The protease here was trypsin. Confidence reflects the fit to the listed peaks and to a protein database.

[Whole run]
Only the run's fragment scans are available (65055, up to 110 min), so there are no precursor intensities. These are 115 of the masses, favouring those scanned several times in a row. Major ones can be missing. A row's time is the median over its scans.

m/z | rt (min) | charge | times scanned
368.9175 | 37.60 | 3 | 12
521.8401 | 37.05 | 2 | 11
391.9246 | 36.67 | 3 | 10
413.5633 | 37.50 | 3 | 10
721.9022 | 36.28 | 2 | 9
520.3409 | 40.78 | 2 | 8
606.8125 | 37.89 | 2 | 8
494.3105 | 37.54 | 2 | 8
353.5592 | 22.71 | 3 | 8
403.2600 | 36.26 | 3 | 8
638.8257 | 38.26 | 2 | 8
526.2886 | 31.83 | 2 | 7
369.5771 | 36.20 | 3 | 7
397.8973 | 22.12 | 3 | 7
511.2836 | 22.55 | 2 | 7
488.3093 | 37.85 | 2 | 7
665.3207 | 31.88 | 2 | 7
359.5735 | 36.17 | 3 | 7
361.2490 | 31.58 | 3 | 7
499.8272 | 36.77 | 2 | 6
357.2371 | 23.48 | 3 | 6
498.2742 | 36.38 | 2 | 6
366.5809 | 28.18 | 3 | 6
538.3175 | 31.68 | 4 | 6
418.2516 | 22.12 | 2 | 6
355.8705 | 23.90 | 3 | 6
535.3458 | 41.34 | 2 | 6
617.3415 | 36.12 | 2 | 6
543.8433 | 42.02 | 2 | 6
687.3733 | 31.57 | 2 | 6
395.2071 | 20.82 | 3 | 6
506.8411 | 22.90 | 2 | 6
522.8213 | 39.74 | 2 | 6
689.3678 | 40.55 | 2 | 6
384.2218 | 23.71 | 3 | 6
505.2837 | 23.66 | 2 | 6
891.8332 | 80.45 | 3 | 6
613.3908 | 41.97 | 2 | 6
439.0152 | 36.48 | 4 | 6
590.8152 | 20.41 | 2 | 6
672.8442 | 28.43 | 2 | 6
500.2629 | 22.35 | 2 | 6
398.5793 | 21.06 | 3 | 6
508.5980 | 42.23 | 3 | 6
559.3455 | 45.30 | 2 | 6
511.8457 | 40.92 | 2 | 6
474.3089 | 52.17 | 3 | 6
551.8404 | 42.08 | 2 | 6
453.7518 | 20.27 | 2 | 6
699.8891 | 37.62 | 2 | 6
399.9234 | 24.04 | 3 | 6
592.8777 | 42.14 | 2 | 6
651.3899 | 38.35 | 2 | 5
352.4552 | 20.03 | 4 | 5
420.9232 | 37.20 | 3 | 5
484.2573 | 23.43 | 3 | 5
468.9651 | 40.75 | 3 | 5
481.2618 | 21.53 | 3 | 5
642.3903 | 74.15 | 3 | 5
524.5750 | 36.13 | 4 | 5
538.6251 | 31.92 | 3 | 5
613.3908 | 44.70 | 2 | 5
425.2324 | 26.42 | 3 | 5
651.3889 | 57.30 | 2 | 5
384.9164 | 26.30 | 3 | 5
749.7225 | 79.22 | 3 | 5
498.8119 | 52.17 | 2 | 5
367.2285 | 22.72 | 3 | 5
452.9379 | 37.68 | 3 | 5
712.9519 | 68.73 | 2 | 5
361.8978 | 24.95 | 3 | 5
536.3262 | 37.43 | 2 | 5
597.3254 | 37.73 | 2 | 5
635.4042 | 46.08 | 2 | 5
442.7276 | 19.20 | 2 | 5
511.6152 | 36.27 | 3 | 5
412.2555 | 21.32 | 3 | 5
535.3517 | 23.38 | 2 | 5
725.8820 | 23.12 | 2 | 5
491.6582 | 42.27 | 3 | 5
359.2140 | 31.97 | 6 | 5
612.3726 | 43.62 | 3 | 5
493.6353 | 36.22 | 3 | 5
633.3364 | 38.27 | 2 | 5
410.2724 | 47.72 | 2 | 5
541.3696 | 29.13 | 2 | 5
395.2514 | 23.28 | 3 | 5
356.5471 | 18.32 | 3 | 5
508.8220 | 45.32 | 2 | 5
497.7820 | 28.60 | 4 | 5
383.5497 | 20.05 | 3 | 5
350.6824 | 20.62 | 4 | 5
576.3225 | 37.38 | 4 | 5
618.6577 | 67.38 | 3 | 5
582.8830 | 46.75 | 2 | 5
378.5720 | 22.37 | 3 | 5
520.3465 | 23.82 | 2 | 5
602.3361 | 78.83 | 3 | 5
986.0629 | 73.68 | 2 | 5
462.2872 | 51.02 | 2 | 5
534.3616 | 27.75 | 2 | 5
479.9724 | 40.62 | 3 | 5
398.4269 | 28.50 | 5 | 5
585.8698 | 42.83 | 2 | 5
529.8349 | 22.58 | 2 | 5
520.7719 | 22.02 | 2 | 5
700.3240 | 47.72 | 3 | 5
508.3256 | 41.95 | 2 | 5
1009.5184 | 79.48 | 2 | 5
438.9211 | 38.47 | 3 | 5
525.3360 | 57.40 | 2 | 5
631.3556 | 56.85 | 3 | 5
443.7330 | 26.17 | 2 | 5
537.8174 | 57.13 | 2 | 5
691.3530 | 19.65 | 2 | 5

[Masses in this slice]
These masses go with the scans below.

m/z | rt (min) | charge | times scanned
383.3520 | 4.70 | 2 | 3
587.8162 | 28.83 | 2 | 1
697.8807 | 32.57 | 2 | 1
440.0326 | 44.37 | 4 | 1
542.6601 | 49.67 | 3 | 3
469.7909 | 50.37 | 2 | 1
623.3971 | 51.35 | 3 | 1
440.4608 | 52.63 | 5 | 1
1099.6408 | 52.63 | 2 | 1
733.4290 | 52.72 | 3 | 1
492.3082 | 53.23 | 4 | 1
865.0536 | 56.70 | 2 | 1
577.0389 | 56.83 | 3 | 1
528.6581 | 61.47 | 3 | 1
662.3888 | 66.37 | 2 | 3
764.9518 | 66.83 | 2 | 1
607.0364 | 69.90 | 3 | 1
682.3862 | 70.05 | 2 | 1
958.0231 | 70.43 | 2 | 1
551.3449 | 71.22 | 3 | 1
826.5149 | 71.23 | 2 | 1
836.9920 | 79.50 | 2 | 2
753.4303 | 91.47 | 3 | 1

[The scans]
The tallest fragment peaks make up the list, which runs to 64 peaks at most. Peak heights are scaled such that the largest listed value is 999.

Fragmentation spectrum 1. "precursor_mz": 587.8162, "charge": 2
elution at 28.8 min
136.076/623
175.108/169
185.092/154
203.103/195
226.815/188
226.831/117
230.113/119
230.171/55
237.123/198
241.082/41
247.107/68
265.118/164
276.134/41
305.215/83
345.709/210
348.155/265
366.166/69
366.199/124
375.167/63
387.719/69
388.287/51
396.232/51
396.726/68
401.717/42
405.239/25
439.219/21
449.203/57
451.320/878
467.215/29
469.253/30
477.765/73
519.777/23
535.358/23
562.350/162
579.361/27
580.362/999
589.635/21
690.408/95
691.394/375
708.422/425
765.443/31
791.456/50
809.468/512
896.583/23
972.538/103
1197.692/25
Matched peaks: 451.320 (y1), 580.362 (y2), 708.422 (y3), 809.468 (y4), 405.239 (y4^2+), 972.538 (y5), 203.103 (b2), 366.166 (b3), 467.215 (b4), 562.350 (y2-H2O), 690.408 (y3-H2O), 691.394 (y3-NH3), 791.456 (y4-H2O), 396.232 (y4-H2O^2+), 396.726 (y4-NH3^2+), 477.765 (y5-H2O^2+), 185.092 (b2-H2O), 348.155 (b3-H2O), 449.203 (b4-H2O), 175.108 (a2), 439.219 (a4), 230.113 (internal-TQ), 237.123 (internal-TY-CO), 247.107 (internal-TY-H2O), 265.118 (internal-TY), 136.076 (imm. Y), 305.215 (cleaved tag)
Matches:
* TTYTQEK(+304.21)	0.99

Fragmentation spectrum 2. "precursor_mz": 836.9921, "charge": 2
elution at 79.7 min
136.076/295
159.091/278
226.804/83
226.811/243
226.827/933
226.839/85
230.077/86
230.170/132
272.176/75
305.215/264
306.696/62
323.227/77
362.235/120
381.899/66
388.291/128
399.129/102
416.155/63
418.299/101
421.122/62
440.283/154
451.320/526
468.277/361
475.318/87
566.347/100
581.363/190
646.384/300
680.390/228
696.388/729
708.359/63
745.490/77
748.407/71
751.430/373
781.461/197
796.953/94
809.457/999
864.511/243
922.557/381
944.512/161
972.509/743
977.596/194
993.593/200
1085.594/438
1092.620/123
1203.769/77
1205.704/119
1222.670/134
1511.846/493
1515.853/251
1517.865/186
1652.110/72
Matched peaks: 451.320 (y1), 566.347 (y2), 680.390 (y3), 751.430 (y4), 864.511 (y5), 977.596 (y6), 1092.620 (y7), 1205.704 (y8), 468.277 (b1), 581.363 (b2), 696.388 (b3), 922.557 (b5), 993.593 (b6), 1222.670 (b8), 440.283 (a1), 230.077 (internal-ND), 136.076 (imm. Y), 305.215 (cleaved tag)
Matches:
* (+304.21)-YLDLIANDK(+304.21)	0.99

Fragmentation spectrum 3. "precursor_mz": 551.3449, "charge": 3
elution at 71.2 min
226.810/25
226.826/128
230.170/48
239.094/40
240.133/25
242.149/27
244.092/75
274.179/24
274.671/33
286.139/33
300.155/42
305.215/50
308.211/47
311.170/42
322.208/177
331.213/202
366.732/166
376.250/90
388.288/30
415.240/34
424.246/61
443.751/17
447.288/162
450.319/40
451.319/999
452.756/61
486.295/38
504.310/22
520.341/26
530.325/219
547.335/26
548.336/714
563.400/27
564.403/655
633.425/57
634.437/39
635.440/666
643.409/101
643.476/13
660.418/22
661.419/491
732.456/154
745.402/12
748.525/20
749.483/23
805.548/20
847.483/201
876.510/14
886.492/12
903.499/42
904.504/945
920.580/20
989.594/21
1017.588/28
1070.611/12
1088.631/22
Matched peaks: 451.319 (y1), 564.403 (y2), 635.440 (y3), 748.525 (y4), 805.548 (y5), 920.580 (y6), 376.250 (b1), 447.288 (b2), 548.336 (b3), 661.419 (b4), 732.456 (b5), 847.483 (b6), 904.504 (b7), 1017.588 (b8), 1088.631 (b9), 530.325 (b3-H2O), 643.409 (b4-H2O), 886.492 (b7-H2O), 1070.611 (b9-H2O), 520.341 (a3), 633.425 (a4), 876.510 (a7), 989.594 (a8), 242.149 (internal-GIA), 244.092 (internal-ADG), 286.139 (internal-DGI), 300.155 (internal-IAD), 305.215 (cleaved tag)
Matches:
* (+304.21)-AATIADGIAIK(+304.21)	0.99

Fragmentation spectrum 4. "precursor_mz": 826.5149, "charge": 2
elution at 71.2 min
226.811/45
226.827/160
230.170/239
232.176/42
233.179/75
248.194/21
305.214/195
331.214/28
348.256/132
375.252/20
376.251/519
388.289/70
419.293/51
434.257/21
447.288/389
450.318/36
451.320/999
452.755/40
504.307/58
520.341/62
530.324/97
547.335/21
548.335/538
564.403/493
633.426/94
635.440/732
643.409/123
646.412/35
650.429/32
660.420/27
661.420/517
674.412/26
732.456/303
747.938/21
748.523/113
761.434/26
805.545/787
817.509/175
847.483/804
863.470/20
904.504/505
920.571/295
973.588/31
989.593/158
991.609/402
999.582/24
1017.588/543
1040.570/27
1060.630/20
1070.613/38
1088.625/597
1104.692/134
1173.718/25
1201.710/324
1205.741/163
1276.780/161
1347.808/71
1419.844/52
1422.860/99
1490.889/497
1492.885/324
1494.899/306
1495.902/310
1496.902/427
Same neutral mass as scan 3, in a different charge state and at about the same time. Recurring here: that scan's b8, b9, y1, y2, y3, y4, y5 and y6.
Matched peaks: 451.320 (y1), 564.403 (y2), 635.440 (y3), 748.523 (y4), 805.545 (y5), 920.571 (y6), 991.609 (y7), 1104.692 (y8), 1205.741 (y9), 1276.780 (y10), 376.251 (b1), 447.288 (b2), 548.335 (b3), 661.420 (b4), 732.456 (b5), 847.483 (b6), 904.504 (b7), 1017.588 (b8), 1088.625 (b9), 1201.710 (b10), 530.324 (b3-H2O), 643.409 (b4-H2O), 999.582 (b8-H2O), 1070.613 (b9-H2O), 348.256 (a1), 419.293 (a2), 520.341 (a3), 633.426 (a4), 989.593 (a8), 1060.630 (a9), 1173.718 (a10), 817.509 (p-H2O^2+), 305.214 (cleaved tag)
Matches:
* (+304.21)-AATIADGIAIK(+304.21)	0.99

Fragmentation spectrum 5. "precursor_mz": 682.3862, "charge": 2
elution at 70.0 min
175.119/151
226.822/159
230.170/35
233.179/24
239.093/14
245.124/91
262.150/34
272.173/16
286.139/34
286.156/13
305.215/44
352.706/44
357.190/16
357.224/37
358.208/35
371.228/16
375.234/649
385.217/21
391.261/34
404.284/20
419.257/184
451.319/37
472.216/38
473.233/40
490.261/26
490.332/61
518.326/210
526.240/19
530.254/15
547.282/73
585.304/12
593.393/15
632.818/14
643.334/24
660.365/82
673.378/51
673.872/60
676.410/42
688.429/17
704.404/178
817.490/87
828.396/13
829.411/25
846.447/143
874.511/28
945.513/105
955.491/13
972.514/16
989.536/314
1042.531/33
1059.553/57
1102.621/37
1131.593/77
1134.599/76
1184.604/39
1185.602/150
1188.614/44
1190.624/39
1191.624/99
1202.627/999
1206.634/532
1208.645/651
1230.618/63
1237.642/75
Matched peaks: 175.119 (y1), 262.150 (y2), 375.234 (y3), 490.261 (y4), 547.282 (y5), 660.365 (y6), 846.447 (y7), 945.513 (y8), 419.257 (b1), 518.326 (b2), 704.404 (b3), 817.490 (b4), 874.511 (b5), 989.536 (b6), 1102.621 (b7), 245.124 (y2-NH3), 357.224 (y3-H2O), 358.208 (y3-NH3), 473.233 (y4-NH3), 530.254 (y5-NH3), 643.334 (y6-NH3), 829.411 (y7-NH3), 972.514 (b6-NH3), 391.261 (a1), 490.332 (a2), 676.410 (a3), 673.378 (p-H2O^2+), 673.872 (p-NH3^2+), 286.139 (internal-LGD), 286.156 (internal-VW), 357.190 (internal-WLG), 472.216 (internal-WLGD), 305.215 (cleaved tag)
Matches:
* (+304.21)-NVWLGDISR	0.99

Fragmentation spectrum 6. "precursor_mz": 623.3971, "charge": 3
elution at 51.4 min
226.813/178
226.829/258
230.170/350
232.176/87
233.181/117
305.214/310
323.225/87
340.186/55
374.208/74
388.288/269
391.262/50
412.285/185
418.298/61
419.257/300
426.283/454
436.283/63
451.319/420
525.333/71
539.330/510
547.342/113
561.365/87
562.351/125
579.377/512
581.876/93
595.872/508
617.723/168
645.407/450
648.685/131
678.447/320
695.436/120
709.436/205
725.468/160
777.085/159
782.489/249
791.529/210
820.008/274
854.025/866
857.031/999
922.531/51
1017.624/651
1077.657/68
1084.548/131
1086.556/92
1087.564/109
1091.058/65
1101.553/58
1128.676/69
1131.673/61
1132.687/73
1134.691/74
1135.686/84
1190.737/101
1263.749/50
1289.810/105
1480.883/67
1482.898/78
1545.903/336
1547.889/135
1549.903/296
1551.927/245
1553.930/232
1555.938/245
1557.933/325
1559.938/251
Matched peaks: 451.319 (y1), 579.377 (y2), 678.447 (y3), 791.529 (y4), 1017.624 (y6), 725.468 (y7^2+), 419.257 (b1), 426.283 (b2^2+), 1077.657 (b4), 539.330 (b4^2+), 1190.737 (b5), 595.872 (b5^2+), 1289.810 (b6), 645.407 (b6^2+), 709.436 (b7^2+), 561.365 (y2-H2O), 562.351 (y2-NH3), 391.262 (a1), 617.723 (p-NH3^3+), 340.186 (internal-PEL), 305.214 (cleaved tag)
Matches:
* (+304.21)-NK(+304.21)PELVQK(+304.21)	0.99

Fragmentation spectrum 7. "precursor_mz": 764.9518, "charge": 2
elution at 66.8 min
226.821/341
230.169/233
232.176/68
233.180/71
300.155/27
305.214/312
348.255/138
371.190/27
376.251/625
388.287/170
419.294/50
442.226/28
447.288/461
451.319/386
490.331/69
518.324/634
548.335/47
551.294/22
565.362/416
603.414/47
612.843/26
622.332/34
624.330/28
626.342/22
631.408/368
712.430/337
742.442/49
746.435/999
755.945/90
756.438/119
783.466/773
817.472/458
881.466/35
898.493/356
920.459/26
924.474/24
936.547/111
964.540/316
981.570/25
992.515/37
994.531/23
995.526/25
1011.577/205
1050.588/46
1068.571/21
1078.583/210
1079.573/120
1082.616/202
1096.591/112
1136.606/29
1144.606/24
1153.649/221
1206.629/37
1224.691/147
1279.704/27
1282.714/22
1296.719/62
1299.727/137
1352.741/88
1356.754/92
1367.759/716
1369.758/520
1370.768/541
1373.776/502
Matched peaks: 451.319 (y1), 565.362 (y2), 712.430 (y3), 783.466 (y4), 898.493 (y5), 1011.577 (y6), 1082.616 (y7), 1153.649 (y8), 376.251 (b1), 447.288 (b2), 518.324 (b3), 631.408 (b4), 746.435 (b5), 817.472 (b6), 964.540 (b7), 1078.583 (b8), 548.335 (y2-NH3), 881.466 (y5-NH3), 348.255 (a1), 419.294 (a2), 490.331 (a3), 603.414 (a4), 936.547 (a7), 1050.588 (a8), 755.945 (p-H2O^2+), 756.438 (p-NH3^2+), 300.155 (internal-ALD), 371.190 (internal-AALD), 305.214 (cleaved tag)
Matches:
* (+304.21)-AAALDAFNK(+304.21)	0.99

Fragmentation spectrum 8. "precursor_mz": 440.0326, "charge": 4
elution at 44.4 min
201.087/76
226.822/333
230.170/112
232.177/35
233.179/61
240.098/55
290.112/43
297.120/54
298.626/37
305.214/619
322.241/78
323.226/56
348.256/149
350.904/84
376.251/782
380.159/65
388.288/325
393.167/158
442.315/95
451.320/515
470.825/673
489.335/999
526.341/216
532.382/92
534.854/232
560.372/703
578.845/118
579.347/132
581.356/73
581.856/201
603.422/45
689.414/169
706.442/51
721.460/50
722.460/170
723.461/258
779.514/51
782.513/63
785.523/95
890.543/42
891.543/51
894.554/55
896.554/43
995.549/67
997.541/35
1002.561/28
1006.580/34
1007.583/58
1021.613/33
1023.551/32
Matched peaks: 451.320 (y1), 442.315 (y2^2+), 470.825 (y3^2+), 534.854 (y4^2+), 376.251 (b1), 489.335 (b2), 560.372 (b3), 689.414 (b4), 526.341 (y4-NH3^2+), 348.256 (a1), 532.382 (a3), 201.087 (internal-AE), 305.214 (cleaved tag)
Matches:
* (+304.21)-ALAEQGK(+304.21)K(+304.21)	0.99

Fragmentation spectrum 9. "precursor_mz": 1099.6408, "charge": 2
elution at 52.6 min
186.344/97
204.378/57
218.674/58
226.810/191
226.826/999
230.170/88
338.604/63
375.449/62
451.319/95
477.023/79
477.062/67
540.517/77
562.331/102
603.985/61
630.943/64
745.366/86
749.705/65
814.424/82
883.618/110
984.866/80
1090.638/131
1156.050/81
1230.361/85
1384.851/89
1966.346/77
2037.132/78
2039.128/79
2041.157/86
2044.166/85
Matched peaks: 451.319 (y1), 883.618 (y2), 1384.851 (y7), 562.331 (b2), 814.424 (b4), 1090.638 (p-H2O^2+)
Matches:
* (+304.21)-AWHDASETIK(+304.21)K(+304.21)	0.90

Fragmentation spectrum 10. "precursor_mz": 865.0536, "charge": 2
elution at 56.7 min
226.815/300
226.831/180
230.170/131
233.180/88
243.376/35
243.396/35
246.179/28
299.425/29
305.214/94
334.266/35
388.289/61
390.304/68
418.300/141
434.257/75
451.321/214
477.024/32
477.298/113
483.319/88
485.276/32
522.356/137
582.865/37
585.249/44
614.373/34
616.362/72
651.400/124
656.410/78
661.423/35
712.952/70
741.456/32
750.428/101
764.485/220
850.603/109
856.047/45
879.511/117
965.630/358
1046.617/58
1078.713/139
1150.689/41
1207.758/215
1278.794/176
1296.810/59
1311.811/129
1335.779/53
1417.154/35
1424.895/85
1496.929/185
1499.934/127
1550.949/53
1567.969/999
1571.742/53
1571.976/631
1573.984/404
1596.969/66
Matched peaks: 451.321 (y1), 522.356 (y2), 651.400 (y3), 764.485 (y4), 879.511 (y5), 1311.811 (y6), 656.410 (y6^2+), 418.300 (b1), 850.603 (b2), 965.630 (b3), 1078.713 (b4), 1207.758 (b5), 1278.794 (b6), 390.304 (a1), 856.047 (p-H2O^2+), 661.423 (internal-K(+304.21)DI), 305.214 (cleaved tag)
Matches:
* (+304.21)-IK(+304.21)DIEAK(+304.21)	0.90
* (+304.21)-LK(+304.21)DLEAK(+304.21)	0.10
I/L variants: identical fragment masses.

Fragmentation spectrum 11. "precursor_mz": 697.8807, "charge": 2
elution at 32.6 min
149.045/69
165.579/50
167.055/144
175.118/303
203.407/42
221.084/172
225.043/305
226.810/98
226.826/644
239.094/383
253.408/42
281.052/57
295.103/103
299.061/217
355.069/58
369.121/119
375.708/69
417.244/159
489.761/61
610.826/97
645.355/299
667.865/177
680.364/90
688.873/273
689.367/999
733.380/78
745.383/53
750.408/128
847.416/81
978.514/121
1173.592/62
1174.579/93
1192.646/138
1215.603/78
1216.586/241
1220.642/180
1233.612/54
Matched peaks: 175.118 (y1), 417.244 (y3), 645.355 (y5), 847.416 (y7), 750.408 (b4), 375.708 (b4^2+), 978.514 (b6), 489.761 (b6^2+), 1220.642 (b8), 610.826 (b8^2+), 733.380 (b4-NH3), 1192.646 (a8), 688.873 (p-H2O^2+), 689.367 (p-NH3^2+)
Matches:
* (+304.21)-SRSDVELER	0.90

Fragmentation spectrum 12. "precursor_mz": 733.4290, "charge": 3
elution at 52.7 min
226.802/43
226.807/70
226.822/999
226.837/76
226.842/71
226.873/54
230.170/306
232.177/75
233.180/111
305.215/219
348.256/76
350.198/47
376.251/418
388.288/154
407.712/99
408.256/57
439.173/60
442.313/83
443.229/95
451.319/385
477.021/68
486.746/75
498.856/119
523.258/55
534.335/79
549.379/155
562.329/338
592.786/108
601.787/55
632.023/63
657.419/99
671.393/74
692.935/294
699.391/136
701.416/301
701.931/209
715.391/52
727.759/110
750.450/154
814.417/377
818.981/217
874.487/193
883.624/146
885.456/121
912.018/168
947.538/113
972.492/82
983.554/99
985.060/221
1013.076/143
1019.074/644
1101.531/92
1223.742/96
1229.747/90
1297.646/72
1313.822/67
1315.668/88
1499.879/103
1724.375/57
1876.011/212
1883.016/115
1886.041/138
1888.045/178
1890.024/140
Same neutral mass as scan 9, at another charge and at about the same time. The peaks in common include scan 9's b2, b4, y1 and y2.
Matched peaks: 451.319 (y1), 883.624 (y2), 442.313 (y2^2+), 498.856 (y3^2+), 549.379 (y4^2+), 1313.822 (y6), 657.419 (y6^2+), 692.935 (y7^2+), 1499.879 (y8), 750.450 (y8^2+), 818.981 (y9^2+), 912.018 (y10^2+), 376.251 (b1), 562.329 (b2), 699.391 (b3), 350.198 (b3^2+), 814.417 (b4), 407.712 (b4^2+), 885.456 (b5), 443.229 (b5^2+), 972.492 (b6), 486.746 (b6^2+), 1101.531 (b7), 601.787 (b8^2+), 1315.668 (b9), 874.487 (b10^2+), 592.786 (b8-H2O^2+), 1297.646 (b9-H2O), 348.256 (a1), 534.335 (a2), 671.393 (a3), 727.759 (p-NH3^3+), 439.173 (internal-WHD), 305.215 (cleaved tag)
Matches:
* (+304.21)-AWHDASETIK(+304.21)K(+304.21)	0.99

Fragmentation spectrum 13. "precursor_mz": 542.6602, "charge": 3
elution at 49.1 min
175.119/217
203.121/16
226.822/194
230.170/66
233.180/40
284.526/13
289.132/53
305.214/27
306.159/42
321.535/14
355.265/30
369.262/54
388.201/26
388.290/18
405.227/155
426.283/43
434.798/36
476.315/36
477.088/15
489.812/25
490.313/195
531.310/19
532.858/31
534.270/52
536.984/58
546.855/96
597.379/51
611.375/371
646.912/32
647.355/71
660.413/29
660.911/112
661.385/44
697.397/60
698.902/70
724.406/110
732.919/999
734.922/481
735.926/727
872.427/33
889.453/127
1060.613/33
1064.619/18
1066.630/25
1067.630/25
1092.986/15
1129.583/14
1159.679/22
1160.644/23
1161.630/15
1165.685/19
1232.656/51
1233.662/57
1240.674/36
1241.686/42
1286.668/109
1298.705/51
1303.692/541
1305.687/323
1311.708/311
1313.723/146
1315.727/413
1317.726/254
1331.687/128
Matched peaks: 175.119 (y1), 306.159 (y2), 405.227 (y3), 534.270 (y4), 647.355 (y5), 889.453 (y7), 369.262 (b1^2+), 426.283 (b2^2+), 490.313 (b3^2+), 546.855 (b4^2+), 611.375 (b5^2+), 660.911 (b6^2+), 289.132 (y2-NH3), 388.201 (y3-NH3), 872.427 (y7-NH3), 536.984 (p-NH3^3+), 305.214 (cleaved tag)
Matches:
* (+304.21)-K(+304.21)NQLEVMR	0.99

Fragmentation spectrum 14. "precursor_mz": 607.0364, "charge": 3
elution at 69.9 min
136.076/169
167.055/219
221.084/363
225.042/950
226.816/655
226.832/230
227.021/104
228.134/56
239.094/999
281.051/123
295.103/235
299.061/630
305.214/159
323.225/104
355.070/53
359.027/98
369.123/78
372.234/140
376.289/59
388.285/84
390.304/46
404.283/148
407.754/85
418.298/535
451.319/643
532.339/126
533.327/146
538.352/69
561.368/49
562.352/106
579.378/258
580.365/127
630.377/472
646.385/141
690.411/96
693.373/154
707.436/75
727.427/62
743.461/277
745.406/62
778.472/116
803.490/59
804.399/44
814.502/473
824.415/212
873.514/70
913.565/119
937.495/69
Matched peaks: 451.319 (y1), 579.378 (y2), 707.436 (y3), 778.472 (y4), 418.298 (b1), 630.377 (b3), 743.461 (b4), 814.502 (b5), 913.565 (b6), 561.368 (y2-H2O), 562.352 (y2-NH3), 690.411 (y3-NH3), 390.304 (a1), 305.214 (cleaved tag)
Matches:
* (+304.21)-LPDLAVQAQQK(+304.21)	0.99

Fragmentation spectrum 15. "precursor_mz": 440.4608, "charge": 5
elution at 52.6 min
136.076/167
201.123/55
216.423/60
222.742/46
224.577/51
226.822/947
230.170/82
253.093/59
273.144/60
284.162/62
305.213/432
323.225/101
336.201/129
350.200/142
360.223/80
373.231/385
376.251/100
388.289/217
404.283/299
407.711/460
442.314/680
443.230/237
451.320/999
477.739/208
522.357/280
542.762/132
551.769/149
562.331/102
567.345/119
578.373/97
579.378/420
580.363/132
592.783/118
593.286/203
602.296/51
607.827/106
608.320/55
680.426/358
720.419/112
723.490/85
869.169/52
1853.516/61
Same neutral mass as scan 12, at another charge and at about the same time. Shared peaks include scan 12's b1, b2, b3^2+, b4^2+, b5^2+, y1 and y2^2+.
Matched peaks: 451.320 (y1), 442.314 (y2^2+), 376.251 (b1), 562.331 (b2), 350.200 (b3^2+), 407.711 (b4^2+), 443.230 (b5^2+), 477.739 (b6-H2O^2+), 592.783 (b8-H2O^2+), 305.213 (cleaved tag)
Matches:
* (+304.21)-AWHDASETIK(+304.21)K(+304.21)	0.99

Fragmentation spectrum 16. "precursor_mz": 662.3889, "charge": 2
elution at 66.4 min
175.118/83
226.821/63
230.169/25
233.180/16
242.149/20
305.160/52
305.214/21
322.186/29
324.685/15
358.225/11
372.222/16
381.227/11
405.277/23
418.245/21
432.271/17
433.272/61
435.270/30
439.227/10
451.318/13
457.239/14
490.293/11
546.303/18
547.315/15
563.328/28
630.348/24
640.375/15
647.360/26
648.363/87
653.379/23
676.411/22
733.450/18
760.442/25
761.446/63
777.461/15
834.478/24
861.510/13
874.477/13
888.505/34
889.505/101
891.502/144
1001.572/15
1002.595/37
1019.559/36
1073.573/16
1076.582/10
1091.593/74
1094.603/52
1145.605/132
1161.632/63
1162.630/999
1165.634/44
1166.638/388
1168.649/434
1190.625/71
Matched peaks: 175.118 (y1), 322.186 (y2), 435.270 (y3), 563.328 (y4), 676.411 (y5), 777.461 (y6), 834.478 (y7), 891.502 (y8), 433.272 (b1), 490.293 (b2), 547.315 (b3), 648.363 (b4), 761.446 (b5), 889.505 (b6), 1002.595 (b7), 305.160 (y2-NH3), 418.245 (y3-NH3), 546.303 (y4-NH3), 874.477 (y8-NH3), 630.348 (b4-H2O), 405.277 (a1), 733.450 (a5), 861.510 (a6), 653.379 (p-H2O^2+), 305.214 (cleaved tag)
Matches:
* (+304.21)-QGGTLQLFR	0.99

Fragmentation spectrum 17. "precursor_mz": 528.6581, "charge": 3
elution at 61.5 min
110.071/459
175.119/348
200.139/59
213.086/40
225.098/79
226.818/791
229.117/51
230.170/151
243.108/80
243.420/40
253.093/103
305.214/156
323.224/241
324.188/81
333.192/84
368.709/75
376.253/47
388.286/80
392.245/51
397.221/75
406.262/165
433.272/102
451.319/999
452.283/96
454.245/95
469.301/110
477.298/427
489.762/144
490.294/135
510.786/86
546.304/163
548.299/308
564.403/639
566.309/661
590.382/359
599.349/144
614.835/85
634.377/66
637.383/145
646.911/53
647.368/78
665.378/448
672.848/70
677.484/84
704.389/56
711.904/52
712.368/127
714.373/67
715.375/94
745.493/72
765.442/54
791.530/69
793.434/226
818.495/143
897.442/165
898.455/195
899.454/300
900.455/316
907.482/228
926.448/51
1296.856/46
Matched peaks: 451.319 (y1), 564.403 (y2), 677.484 (y3), 791.530 (y4), 392.245 (b1), 566.309 (b3), 665.378 (b4), 793.434 (b5), 907.482 (b6), 548.299 (b3-H2O), 647.368 (b4-H2O), 637.383 (a4), 765.442 (a5), 305.214 (cleaved tag)
Matches:
* (+304.21)-SSSVQNLIK(+304.21)	0.99

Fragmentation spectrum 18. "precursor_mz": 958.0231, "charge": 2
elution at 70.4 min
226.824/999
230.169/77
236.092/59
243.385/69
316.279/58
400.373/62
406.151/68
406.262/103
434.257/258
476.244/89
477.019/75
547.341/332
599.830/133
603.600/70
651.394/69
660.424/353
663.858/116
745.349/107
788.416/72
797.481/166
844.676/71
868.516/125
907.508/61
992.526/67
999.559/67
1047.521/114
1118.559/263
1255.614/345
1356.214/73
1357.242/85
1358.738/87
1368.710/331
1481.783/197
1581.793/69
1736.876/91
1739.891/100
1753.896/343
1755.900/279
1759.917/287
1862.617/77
Matched peaks: 476.244 (y4), 788.416 (y7), 1047.521 (y9), 1118.559 (y10), 1255.614 (y11), 1368.710 (y12), 1481.783 (y13), 434.257 (b1), 547.341 (b2), 660.424 (b3), 797.481 (b4), 868.516 (b5), 999.559 (b6), 599.830 (b8^2+), 663.858 (b9^2+), 406.262 (a1)
Matches:
* (+304.21)-EILHAMQAQITAER	0.99

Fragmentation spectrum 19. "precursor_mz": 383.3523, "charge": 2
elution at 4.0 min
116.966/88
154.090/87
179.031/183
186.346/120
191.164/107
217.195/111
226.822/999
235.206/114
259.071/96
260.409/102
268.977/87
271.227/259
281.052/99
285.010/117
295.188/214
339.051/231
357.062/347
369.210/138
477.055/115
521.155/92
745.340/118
Matched peaks: -
Matches: not identified

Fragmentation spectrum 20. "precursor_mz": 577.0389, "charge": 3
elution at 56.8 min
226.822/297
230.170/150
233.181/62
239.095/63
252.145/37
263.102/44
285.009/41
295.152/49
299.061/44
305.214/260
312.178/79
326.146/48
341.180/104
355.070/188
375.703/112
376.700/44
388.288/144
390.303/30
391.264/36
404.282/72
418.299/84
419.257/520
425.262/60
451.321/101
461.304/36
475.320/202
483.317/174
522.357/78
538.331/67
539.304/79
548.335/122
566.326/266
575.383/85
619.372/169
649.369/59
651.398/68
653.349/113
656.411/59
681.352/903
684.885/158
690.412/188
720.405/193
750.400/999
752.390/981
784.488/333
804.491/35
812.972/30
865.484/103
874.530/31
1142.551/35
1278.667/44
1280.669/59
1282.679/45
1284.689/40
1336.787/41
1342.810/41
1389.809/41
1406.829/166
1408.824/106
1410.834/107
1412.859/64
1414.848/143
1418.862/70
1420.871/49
Same neutral mass as scan 10, at another charge and at about the same time. Recurring here: scan 10's b1, y1, y2, y3 and y6^2+.
Matched peaks: 451.321 (y1), 522.357 (y2), 651.398 (y3), 656.411 (y6^2+), 418.299 (b1), 483.317 (b3^2+), 390.303 (a1), 305.214 (cleaved tag)
Matches:
* (+304.21)-IK(+304.21)DIEAK(+304.21)	0.80
* (+304.21)-LK(+304.21)DLEAK(+304.21)	0.10
I/L variants: identical fragment masses.
Apparently also in the isolation window: (+304.21)-NFDALAAK(+304.21)DPNNIHR/4 at m/z 576.82, with 312.178 (y2), 425.262 (y3), 539.304 (y4), 566.326 (b2), 653.349 (y5), 681.352 (b3), 750.400 (y6), 752.390 (b4)

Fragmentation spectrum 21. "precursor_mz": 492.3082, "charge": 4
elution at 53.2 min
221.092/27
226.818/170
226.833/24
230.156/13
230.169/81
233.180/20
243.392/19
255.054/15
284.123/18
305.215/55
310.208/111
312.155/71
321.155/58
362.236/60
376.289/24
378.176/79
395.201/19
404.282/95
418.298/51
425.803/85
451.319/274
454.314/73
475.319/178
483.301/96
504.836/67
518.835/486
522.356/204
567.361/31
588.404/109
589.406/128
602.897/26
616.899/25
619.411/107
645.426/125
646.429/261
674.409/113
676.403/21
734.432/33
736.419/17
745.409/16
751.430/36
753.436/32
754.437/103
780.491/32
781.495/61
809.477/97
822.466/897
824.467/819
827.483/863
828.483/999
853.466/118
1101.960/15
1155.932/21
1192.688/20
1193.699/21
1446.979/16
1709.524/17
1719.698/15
Matched peaks: 451.319 (y1), 522.356 (y2), 619.411 (y3), 310.208 (y3^2+), 734.432 (y4), 418.298 (b1), 425.803 (b2^2+), 454.314 (b3^2+), 518.835 (b4^2+), 567.361 (b5^2+), 616.899 (b6^2+), 674.409 (b7^2+), 284.123 (internal-GEP), 312.155 (internal-PVD), 305.215 (cleaved tag)
Matches:
* (+304.21)-IK(+304.21)GEPVDPAK(+304.21)	0.99

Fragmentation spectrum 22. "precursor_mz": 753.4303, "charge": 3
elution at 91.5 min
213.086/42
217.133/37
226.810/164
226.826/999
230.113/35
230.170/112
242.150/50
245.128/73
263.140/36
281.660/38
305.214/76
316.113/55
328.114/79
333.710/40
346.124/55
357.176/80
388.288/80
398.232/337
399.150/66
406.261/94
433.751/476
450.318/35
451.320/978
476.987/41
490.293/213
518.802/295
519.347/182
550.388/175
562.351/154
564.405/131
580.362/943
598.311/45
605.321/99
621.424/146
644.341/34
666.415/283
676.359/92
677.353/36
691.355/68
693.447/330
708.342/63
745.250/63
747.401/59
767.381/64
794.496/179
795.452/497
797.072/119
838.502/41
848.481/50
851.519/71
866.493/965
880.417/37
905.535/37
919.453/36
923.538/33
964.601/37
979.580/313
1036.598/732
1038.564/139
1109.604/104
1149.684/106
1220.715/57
Matched peaks: 451.320 (y1), 580.362 (y2), 693.447 (y3), 794.496 (y4), 923.538 (y5), 1038.564 (y6), 1109.604 (y7), 406.261 (b1), 519.347 (b2), 666.415 (b3), 795.452 (b4), 866.493 (b5), 979.580 (b6), 1036.598 (b7), 1149.684 (b8), 1220.715 (b9), 562.351 (y2-H2O), 905.535 (y5-H2O), 848.481 (b5-H2O), 838.502 (a5), 242.150 (internal-AIG), 316.113 (internal-ADE), 328.114 (internal-DET-H2O), 346.124 (internal-DET), 357.176 (internal-GIAD), 305.214 (cleaved tag)
Matches:
* (+304.21)-TLFEAIGIADETIEK(+304.21)	0.99

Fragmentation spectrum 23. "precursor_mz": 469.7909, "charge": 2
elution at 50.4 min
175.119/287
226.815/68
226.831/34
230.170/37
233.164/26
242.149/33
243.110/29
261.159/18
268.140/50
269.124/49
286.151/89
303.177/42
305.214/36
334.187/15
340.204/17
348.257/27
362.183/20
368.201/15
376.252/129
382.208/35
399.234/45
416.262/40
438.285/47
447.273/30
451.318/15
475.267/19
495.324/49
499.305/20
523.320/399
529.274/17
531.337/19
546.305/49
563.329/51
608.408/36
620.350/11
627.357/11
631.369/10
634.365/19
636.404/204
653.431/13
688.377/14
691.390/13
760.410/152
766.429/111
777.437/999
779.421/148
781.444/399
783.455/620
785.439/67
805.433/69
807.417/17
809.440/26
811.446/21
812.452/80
Matched peaks: -
Matches: unknown

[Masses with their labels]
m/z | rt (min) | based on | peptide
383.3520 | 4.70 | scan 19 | unknown
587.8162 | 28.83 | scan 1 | TTYTQEK(+304.21)
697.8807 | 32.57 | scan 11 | (+304.21)-SRSDVELER
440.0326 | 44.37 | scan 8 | (+304.21)-ALAEQGK(+304.21)K(+304.21)
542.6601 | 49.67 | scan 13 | (+304.21)-K(+304.21)NQLEVMR
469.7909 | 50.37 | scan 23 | unknown
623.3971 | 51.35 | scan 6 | (+304.21)-NK(+304.21)PELVQK(+304.21)
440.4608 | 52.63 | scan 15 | (+304.21)-AWHDASETIK(+304.21)K(+304.21)
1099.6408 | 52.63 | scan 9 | (+304.21)-AWHDASETIK(+304.21)K(+304.21)
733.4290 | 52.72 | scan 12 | (+304.21)-AWHDASETIK(+304.21)K(+304.21)
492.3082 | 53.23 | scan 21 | (+304.21)-IK(+304.21)GEPVDPAK(+304.21)
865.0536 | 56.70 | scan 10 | (+304.21)-IK(+304.21)DIEAK(+304.21)
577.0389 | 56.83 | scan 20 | (+304.21)-IK(+304.21)DIEAK(+304.21) (I or L uncertain)
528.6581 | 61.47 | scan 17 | (+304.21)-SSSVQNLIK(+304.21)
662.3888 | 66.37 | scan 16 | (+304.21)-QGGTLQLFR
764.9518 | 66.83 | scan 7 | (+304.21)-AAALDAFNK(+304.21)
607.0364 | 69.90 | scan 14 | (+304.21)-LPDLAVQAQQK(+304.21)
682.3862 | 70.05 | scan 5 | (+304.21)-NVWLGDISR
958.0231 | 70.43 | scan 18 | (+304.21)-EILHAMQAQITAER
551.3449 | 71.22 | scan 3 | (+304.21)-AATIADGIAIK(+304.21)
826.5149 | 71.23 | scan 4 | (+304.21)-AATIADGIAIK(+304.21)
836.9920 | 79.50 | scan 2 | (+304.21)-YLDLIANDK(+304.21)
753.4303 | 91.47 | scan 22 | (+304.21)-TLFEAIGIADETIEK(+304.21)